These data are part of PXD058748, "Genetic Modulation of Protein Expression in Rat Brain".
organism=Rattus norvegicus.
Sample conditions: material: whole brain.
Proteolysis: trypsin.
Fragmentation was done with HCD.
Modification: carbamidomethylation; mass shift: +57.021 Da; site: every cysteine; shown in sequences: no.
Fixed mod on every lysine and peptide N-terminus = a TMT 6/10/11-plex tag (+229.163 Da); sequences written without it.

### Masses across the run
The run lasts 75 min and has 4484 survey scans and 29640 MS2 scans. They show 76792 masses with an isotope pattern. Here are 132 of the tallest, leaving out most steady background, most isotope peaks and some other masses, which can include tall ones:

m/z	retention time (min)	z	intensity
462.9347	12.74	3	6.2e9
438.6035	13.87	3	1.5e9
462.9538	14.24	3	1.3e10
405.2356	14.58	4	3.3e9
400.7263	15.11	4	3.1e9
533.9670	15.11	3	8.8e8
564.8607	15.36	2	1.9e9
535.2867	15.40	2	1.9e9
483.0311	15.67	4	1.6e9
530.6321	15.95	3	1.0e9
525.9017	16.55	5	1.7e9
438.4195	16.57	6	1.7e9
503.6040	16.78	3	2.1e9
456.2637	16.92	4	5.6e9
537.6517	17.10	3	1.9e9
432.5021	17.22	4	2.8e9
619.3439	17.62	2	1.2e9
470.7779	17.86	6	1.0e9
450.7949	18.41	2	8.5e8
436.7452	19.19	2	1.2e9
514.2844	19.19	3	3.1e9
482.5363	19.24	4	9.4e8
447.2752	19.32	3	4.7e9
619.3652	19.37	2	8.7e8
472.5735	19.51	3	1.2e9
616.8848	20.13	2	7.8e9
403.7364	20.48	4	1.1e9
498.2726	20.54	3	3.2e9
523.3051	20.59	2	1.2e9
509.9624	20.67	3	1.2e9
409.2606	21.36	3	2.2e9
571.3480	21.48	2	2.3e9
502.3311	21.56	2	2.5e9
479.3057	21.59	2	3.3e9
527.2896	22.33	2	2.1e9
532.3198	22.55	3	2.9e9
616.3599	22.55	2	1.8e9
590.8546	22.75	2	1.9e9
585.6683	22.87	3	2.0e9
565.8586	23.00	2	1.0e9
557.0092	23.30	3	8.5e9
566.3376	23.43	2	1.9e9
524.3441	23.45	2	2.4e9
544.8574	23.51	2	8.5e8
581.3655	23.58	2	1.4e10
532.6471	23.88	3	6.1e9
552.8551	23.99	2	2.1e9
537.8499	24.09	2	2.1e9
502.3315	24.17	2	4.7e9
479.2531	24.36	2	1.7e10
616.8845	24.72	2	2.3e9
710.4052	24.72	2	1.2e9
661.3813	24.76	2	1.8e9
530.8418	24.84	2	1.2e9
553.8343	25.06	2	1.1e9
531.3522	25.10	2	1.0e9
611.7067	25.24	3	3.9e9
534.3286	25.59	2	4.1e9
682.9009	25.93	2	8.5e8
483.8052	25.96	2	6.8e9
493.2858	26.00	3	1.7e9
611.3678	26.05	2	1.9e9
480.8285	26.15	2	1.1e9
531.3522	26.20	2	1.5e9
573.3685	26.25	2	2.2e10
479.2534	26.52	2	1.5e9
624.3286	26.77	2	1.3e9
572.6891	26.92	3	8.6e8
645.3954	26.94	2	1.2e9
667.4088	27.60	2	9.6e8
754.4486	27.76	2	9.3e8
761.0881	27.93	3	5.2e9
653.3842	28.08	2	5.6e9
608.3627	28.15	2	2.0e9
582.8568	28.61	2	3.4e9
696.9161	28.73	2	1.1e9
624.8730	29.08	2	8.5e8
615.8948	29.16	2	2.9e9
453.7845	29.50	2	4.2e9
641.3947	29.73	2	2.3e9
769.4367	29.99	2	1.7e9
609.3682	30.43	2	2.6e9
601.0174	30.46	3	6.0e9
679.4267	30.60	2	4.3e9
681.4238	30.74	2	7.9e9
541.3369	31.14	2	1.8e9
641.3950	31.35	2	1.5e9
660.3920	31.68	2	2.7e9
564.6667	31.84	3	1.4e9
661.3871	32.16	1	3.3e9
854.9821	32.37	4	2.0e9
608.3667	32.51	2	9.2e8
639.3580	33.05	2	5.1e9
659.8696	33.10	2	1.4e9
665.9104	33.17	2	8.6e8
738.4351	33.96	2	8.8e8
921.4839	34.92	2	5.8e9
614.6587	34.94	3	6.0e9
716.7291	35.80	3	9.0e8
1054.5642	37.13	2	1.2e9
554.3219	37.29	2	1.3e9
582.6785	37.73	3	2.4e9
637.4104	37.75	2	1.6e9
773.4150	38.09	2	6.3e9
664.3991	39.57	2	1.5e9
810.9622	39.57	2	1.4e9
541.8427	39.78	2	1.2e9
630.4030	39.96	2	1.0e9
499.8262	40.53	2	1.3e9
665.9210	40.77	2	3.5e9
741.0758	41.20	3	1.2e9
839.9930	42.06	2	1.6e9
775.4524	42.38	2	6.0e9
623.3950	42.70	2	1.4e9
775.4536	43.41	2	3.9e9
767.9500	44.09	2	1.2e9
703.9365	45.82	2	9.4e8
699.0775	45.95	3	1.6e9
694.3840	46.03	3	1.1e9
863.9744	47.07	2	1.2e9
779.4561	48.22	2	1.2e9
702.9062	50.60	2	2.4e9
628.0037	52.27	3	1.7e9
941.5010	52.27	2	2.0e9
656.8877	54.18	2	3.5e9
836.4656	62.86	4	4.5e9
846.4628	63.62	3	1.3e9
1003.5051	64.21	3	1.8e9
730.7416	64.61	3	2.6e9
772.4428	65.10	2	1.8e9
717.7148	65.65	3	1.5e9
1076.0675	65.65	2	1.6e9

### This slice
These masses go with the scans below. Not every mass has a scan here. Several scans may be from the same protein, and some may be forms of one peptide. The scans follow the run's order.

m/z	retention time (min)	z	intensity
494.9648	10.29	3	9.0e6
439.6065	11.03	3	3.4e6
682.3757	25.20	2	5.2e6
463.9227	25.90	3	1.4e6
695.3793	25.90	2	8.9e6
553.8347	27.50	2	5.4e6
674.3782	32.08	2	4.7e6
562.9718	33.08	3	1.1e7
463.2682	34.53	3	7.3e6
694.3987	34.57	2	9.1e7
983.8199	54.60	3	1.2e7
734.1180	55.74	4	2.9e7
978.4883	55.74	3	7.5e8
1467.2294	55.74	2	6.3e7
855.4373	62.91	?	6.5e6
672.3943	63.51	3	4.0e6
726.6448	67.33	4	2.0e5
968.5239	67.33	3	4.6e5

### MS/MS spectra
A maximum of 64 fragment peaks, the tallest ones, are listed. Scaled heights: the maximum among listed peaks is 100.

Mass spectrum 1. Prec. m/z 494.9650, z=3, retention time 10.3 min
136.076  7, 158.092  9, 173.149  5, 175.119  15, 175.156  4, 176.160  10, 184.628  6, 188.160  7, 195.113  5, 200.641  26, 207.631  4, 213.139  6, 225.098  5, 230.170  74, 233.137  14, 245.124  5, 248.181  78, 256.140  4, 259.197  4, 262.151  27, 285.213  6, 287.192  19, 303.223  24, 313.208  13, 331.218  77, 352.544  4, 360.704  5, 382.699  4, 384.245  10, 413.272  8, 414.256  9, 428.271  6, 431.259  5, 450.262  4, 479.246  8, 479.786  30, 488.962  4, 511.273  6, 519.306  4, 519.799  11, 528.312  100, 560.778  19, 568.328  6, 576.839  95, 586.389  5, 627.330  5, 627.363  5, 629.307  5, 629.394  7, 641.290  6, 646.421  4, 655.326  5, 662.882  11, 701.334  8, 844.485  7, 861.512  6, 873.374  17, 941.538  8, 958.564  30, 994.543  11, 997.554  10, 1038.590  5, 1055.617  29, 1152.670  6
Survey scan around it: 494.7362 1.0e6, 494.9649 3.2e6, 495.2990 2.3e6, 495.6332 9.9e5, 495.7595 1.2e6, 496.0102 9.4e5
Candidates: {"TPPPSQGKGR": 0.99}
Source protein: Myelin basic protein (Mbp, P02688)
Peak annotations:
158.092	y1-NH3
175.119	y1
195.113	internal PP
230.170	whole tag
303.223	a1
331.218	b1
352.544	y8+++
428.271	b2
431.259	y6++
479.786	y7++
488.962	precursor-H2O+++
519.306	y8-H2O++
519.799	y8-NH3++
528.312	y8++
568.328	y9-NH3++
576.839	y9++
629.394	y4-NH3
646.421	y4
844.485	y6-NH3
861.512	y6
941.538	y7-NH3
958.564	y7
1038.590	y8-NH3
1055.617	y8
1152.670	y9

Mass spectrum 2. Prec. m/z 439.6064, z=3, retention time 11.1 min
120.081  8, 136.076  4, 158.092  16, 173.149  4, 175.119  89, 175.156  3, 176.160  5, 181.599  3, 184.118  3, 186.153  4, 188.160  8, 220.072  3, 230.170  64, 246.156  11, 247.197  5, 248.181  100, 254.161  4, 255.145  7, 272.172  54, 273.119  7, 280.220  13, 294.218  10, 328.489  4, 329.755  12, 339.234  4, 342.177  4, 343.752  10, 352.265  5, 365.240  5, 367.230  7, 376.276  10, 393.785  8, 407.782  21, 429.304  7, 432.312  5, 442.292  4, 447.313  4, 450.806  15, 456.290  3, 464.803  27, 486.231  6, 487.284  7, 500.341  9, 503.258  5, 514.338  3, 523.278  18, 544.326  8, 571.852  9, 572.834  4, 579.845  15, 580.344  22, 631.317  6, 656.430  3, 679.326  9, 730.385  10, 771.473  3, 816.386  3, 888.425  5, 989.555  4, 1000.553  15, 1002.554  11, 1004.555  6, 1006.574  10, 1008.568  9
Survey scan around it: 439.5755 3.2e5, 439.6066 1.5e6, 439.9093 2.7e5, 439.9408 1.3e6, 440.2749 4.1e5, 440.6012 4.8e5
Candidates: {"KVQNVDR": 0.99}
Source protein: Angiotensin-converting enzyme (Ace, P47820)
Peak annotations:
158.092	y1-NH3
175.119	y1
230.170	whole tag
273.119	y2-NH3
294.218	b1++
342.177	internal VQN
343.752	b2++
407.782	b3++
456.290	b4-NH3++
464.803	b4++
486.231	y4-NH3
503.258	y4
514.338	b5++
571.852	b6++
631.317	y5
730.385	y6

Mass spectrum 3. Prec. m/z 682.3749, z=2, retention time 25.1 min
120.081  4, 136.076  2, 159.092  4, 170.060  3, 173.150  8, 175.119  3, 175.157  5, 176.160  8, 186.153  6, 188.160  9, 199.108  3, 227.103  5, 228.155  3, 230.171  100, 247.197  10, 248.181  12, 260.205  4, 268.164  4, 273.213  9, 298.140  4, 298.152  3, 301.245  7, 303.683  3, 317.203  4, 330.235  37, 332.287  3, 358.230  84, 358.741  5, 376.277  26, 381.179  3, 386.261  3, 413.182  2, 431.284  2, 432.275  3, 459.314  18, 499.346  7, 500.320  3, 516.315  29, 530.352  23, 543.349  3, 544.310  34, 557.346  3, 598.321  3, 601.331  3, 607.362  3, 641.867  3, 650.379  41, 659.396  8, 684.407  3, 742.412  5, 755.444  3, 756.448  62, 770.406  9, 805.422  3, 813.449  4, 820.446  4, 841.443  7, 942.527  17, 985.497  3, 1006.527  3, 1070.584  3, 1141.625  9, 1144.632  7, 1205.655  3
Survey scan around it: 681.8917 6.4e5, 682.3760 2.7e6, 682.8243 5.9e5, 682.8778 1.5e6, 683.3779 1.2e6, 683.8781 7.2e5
Candidates: {"QWPEAM(ox)K": 0.99}
Source protein: Angiotensin-converting enzyme (Ace, P47820)
Peak annotations:
159.092	W immonium
230.171	whole tag
298.140	internal PEA
330.235	a1
358.230	b1
376.277	y1
413.182	internal WPE
459.314	y2-CH4SO
516.315	a2
530.352	y3-CH4SO
544.310	b2
650.379	precursor-CH4SO++
659.396	y4-CH4SO
742.412	a4
756.448	y5-CH4SO
770.406	b4
813.449	a5
820.446	y5
841.443	b5
942.527	y6-CH4SO
1006.527	y6

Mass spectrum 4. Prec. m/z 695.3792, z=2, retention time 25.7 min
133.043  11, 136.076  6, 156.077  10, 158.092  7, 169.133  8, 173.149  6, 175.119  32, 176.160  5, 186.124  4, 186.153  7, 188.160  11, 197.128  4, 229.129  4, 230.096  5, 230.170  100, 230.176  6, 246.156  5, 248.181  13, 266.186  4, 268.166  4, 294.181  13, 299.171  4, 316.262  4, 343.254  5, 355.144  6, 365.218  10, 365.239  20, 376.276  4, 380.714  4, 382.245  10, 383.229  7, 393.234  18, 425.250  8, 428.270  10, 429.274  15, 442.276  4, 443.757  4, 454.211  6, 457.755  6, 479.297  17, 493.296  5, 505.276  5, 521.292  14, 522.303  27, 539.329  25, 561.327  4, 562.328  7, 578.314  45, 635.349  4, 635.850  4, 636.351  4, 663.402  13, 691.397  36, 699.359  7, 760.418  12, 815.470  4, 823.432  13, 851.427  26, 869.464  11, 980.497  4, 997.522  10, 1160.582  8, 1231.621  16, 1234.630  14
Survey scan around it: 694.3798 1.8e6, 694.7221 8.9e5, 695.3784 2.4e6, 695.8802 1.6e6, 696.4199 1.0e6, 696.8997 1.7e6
Candidates: {"YQGICPPVAR": 0.99}
Source protein: Angiotensin-converting enzyme (Ace, P47820)
Peak annotations:
133.043	C(cam) immonium
136.076	Y immonium
158.092	y1-NH3
169.133	internal PV-CO
175.119	y1
197.128	internal PV
229.129	y2-NH3
230.170	whole tag
246.156	y2
268.166	internal PVA
294.181	internal PPV
299.171	internal QGI
355.144	internal CPP
365.218	internal PPVA
365.239	a1
393.234	b1
425.250	y4-NH3
442.276	y4
454.211	internal CPPV
493.296	a2
521.292	b2
522.303	y5-NH3
539.329	y5
578.314	b3
663.402	a4
691.397	b4
699.359	y6
823.432	a5
851.427	b5
869.464	y8
980.497	y9-NH3
997.522	y9

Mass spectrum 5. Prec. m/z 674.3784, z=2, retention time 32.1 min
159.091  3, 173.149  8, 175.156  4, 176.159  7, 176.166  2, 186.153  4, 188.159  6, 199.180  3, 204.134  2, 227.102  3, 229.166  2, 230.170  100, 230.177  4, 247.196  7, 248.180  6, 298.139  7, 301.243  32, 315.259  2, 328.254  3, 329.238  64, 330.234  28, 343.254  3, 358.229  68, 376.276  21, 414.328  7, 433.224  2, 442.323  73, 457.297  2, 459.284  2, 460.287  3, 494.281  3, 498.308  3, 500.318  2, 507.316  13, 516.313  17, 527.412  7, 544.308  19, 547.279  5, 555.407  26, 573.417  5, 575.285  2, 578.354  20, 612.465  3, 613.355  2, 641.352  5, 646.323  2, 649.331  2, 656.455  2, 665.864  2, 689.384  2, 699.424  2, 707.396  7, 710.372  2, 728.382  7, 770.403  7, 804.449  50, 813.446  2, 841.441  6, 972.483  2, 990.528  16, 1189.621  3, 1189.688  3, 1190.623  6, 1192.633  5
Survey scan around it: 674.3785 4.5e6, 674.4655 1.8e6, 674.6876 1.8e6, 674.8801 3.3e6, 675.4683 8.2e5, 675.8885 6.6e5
Compared with scan 3, this peptide measures about 15.99 Da lighter. Shared peaks include that scan's b1, b2, b4, b5 and y1. Shifted by that mass: that scan's y5 to 804.449, y6 to 990.528.
Candidates: {"QWPEAMK": 0.99}
Source protein: Angiotensin-converting enzyme (Ace, P47820)
Peak annotations:
159.091	W immonium
230.170	whole tag
298.139	internal PEA
330.234	a1
358.229	b1
376.276	y1
507.316	y2
516.313	a2
544.308	b2
578.354	y3
665.864	precursor-NH3++
689.384	y4-H2O
707.396	y4
770.403	b4
804.449	y5
813.446	a5
841.441	b5
972.483	b6
990.528	y6

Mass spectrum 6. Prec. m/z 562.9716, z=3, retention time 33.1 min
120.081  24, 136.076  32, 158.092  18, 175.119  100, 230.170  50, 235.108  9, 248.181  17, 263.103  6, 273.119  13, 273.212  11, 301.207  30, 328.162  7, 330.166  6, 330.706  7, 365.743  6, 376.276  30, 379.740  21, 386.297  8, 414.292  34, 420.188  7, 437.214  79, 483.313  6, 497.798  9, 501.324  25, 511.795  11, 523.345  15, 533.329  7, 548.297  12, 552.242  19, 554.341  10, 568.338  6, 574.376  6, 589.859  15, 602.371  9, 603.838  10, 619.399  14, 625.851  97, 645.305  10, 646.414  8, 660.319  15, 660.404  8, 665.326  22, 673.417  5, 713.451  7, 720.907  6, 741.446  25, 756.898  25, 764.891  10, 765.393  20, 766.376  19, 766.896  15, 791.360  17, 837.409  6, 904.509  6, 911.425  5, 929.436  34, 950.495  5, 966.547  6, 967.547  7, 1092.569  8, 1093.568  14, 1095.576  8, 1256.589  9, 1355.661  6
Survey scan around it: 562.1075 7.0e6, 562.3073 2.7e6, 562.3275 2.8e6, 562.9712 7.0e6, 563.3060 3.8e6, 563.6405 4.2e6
Candidates: {"AISTRYTLDFDR": 0.99}
Source protein: Aggrecan core protein (Acan, P07897)
Peak annotations:
120.081	F immonium
136.076	Y immonium
158.092	y1-NH3
175.119	y1
230.170	whole tag
235.108	internal DF-CO
263.103	internal DF
273.119	y2-NH3
273.212	a1
301.207	b1
330.166	internal TLD
379.740	b5++
386.297	a2
414.292	b2
420.188	y3-NH3
437.214	y3
483.313	b3-H2O
501.324	b3
511.795	b7++
552.242	y4
568.338	b8++
574.376	a4
602.371	b4
625.851	b9++
665.326	y5
741.446	b5-NH3
756.898	b11++
766.376	y6
904.509	b6-NH3
911.425	y7-H2O
929.436	y7
1256.589	y10-NH3

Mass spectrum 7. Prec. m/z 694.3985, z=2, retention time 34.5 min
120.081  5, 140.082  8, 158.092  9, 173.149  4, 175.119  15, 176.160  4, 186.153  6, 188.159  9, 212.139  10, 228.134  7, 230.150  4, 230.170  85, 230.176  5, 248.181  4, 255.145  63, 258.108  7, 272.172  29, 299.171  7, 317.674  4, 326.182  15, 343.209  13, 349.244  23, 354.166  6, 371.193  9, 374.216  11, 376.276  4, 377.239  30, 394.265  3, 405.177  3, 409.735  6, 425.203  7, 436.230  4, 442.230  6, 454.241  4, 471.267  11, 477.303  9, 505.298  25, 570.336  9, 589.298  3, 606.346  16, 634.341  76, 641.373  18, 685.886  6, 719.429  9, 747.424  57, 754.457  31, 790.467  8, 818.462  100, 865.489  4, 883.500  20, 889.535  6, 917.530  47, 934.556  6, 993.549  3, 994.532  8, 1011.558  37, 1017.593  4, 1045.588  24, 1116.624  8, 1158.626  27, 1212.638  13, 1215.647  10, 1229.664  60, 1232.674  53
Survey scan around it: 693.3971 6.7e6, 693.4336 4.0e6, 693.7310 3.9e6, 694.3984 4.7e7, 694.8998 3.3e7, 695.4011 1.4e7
Candidates: {"FQELAVQAPR": 0.99}
Source protein: Leucine-rich repeat LGI family, member 3 (Lgi3, D3ZN61)
Peak annotations:
120.081	F immonium
158.092	y1-NH3
175.119	y1
228.134	internal VQ
230.170	whole tag
255.145	y2-NH3
258.108	internal QE
272.172	y2
299.171	internal AVQ
326.182	y3-NH3
343.209	y3
349.244	a1
371.193	internal QEL
377.239	b1
442.230	internal QELA
454.241	y4-NH3
471.267	y4
477.303	a2
505.298	b2
570.336	y5
606.346	a3
634.341	b3
641.373	y6
685.886	precursor-NH3++
719.429	a4
747.424	b4
754.457	y7
790.467	a5
818.462	b5
865.489	y8-H2O
883.500	y8
889.535	a6
917.530	b6
993.549	y9-H2O
994.532	y9-NH3
1011.558	y9
1017.593	a7
1045.588	b7
1116.624	b8

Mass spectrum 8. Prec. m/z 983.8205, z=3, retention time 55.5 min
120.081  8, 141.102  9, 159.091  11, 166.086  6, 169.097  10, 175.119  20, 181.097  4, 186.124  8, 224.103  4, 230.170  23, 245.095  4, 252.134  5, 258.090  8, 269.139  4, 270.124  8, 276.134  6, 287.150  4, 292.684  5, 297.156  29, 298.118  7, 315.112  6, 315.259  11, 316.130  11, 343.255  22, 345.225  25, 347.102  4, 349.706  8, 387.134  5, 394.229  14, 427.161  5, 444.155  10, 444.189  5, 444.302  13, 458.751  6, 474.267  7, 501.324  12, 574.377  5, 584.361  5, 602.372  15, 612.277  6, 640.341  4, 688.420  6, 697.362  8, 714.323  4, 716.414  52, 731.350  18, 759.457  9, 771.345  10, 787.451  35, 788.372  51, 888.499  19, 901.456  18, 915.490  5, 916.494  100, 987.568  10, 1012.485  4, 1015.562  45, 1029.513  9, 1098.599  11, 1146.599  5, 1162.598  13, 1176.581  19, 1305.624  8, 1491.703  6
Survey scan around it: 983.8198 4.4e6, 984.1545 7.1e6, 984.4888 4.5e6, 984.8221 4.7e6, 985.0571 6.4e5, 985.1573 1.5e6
Candidates: {"ITGTNAEVM(ox)PAQWEFQIGPCEGIR": 0.99}
Source protein: Glutamine synthetase (Glul, P09606)
Peak annotations:
120.081	F immonium
141.102	internal PA-CO
159.091	W immonium
169.097	internal PA
175.119	y1
230.170	whole tag
245.095	internal M(ox)P
258.090	internal PC
276.134	internal FQ
297.156	internal PAQ
298.118	internal WE-H2O
315.112	internal GPC
315.259	a1
316.130	internal WE
343.255	b1
345.225	y3
347.102	internal CEG
387.134	internal PCE
444.155	internal GPCE
444.189	internal QWE
444.302	b2
474.267	y4
501.324	b3
574.377	a4
584.361	b4-H2O
602.372	b4
612.277	internal PAQWE
688.420	a5
714.323	y6-NH3
716.414	b5
731.350	y6
759.457	a6
771.345	y7-NH3
787.451	b6
788.372	y7
888.499	a7
901.456	y8
916.494	b7
987.568	a8
1012.485	y9-NH3
1015.562	b8
1029.513	y9
1098.599	b9-CH4SO
1162.598	b9
1176.581	y10
1305.624	y11
1491.703	y12

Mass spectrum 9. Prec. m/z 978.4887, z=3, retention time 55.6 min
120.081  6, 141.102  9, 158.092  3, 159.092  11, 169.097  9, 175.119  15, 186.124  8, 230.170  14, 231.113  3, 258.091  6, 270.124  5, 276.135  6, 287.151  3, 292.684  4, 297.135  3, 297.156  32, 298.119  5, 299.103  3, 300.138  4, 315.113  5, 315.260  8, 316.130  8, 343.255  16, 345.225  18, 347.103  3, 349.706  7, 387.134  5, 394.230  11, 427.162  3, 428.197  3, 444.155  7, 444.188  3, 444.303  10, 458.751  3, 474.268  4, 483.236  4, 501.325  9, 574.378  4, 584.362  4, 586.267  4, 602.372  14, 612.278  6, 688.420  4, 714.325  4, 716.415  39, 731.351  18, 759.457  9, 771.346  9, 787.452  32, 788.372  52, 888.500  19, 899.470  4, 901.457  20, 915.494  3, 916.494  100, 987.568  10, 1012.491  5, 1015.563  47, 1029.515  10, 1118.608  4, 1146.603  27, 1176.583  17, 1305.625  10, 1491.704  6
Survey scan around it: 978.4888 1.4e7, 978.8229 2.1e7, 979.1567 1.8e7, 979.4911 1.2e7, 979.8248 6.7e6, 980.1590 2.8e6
Compared with scan 8, the neutral mass is about 16.00 Da lighter. The peaks in common include scan 8's y4, y6, y7, y8, y9, y10, y11 and y12. Shifted by that mass: scan 8's b9 to 1146.603.
Candidates: {"ITGTNAEVMPAQWEFQIGPCEGIR": 0.99}
Source protein: Glutamine synthetase (Glul, P09606)
Peak annotations:
120.081	F immonium
141.102	internal PA-CO
158.092	y1-NH3
159.092	W immonium
169.097	internal PA
175.119	y1
230.170	whole tag
258.091	internal PC
276.135	internal FQ
297.156	internal PAQ
298.119	internal WE-H2O
300.138	internal MPA
315.113	internal GPC
315.260	a1
316.130	internal WE
343.255	b1
345.225	y3
347.103	internal CEG
387.134	internal PCE
428.197	internal MPAQ
444.155	internal GPCE
444.188	internal QWE
444.303	b2
474.268	y4
483.236	internal PAQW
501.325	b3
574.378	a4
584.362	b4-H2O
602.372	b4
612.278	internal PAQWE
688.420	a5
714.325	y6-NH3
716.415	b5
731.351	y6
759.457	a6
771.346	y7-NH3
787.452	b6
788.372	y7
888.500	a7
899.470	b7-NH3
901.457	y8
916.494	b7
987.568	a8
1012.491	y9-NH3
1015.563	b8
1029.515	y9
1118.608	a9
1146.603	b9
1176.583	y10
1305.625	y11
1491.704	y12

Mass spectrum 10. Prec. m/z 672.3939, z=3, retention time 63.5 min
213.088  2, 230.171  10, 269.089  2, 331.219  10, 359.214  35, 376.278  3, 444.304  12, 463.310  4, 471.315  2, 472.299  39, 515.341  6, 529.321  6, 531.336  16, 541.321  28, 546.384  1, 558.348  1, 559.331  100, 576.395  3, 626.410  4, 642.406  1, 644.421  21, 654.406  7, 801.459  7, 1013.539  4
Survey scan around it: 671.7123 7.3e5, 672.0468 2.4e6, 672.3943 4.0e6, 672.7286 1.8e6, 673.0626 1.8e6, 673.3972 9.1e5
Candidates: {"TIDIEPDIEALLSK": 0.99}
Source protein: Glutathione peroxidase 1 (Gpx1, P04041)
Peak annotations:
213.088	internal PD
230.171	whole tag
331.219	b1
376.278	y1
444.304	b2
463.310	y2
531.336	a3
541.321	b3-H2O
559.331	b3
576.395	y3
654.406	b4-H2O
801.459	b5
1013.539	b7

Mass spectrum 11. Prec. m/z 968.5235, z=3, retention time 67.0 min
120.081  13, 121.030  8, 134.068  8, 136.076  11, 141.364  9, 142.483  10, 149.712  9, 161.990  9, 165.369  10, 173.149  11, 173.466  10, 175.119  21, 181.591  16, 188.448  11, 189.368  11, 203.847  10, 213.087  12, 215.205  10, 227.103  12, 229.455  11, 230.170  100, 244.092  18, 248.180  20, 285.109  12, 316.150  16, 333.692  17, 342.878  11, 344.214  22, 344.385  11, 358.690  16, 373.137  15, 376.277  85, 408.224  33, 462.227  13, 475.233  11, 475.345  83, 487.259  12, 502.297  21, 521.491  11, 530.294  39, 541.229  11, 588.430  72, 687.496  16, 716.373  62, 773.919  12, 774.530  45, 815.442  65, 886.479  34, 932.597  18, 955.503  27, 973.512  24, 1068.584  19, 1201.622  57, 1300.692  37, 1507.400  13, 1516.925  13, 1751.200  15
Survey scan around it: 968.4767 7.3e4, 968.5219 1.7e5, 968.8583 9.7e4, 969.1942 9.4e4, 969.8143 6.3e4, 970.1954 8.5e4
Candidates: {"NWWVASIDVVENEEASASVIVK": 0.99}
Source protein: Dihydropteridine reductase (Qdpr, P11348)
Peak annotations:
230.170	whole tag
244.092	internal EN
316.150	internal SID
344.214	b1
373.137	internal ENE
376.277	y1
475.345	y2
502.297	a2
530.294	b2
588.430	y3
687.496	y4
716.373	b3
774.530	y5
815.442	b4
886.479	b5
932.597	y7
955.503	b6-H2O
973.512	b6
1068.584	b7-H2O
1201.622	b8
1300.692	b9

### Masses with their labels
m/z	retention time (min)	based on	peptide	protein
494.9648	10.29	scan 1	TPPPSQGKGR	Mbp
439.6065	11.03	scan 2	KVQNVDR	Ace
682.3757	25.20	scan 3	QWPEAM(ox)K	Ace
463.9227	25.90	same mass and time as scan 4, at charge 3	YQGICPPVAR	Ace
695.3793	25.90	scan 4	YQGICPPVAR	Ace
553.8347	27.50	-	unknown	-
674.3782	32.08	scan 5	QWPEAMK	Ace
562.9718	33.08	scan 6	AISTRYTLDFDR	Acan
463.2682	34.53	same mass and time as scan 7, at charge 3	FQELAVQAPR	Lgi3
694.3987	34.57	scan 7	FQELAVQAPR	Lgi3
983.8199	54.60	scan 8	ITGTNAEVM(ox)PAQWEFQIGPCEGIR	Glul
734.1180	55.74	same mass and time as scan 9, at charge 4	ITGTNAEVMPAQWEFQIGPCEGIR	Glul
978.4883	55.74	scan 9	ITGTNAEVMPAQWEFQIGPCEGIR	Glul
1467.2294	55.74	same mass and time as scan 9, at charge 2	ITGTNAEVMPAQWEFQIGPCEGIR	Glul
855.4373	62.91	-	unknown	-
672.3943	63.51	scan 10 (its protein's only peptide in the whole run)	TIDIEPDIEALLSK	Gpx1 (rests on one peptide)
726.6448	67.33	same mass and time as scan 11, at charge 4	NWWVASIDVVENEEASASVIVK	Qdpr
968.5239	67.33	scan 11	NWWVASIDVVENEEASASVIVK	Qdpr

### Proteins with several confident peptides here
- Scans 2, 3, 4 and 5: 3 peptides of Angiotensin-converting enzyme (Ace, P47820). These scans cover residues 505-514, 729-735 and 1184-1190 of its 1313 residues.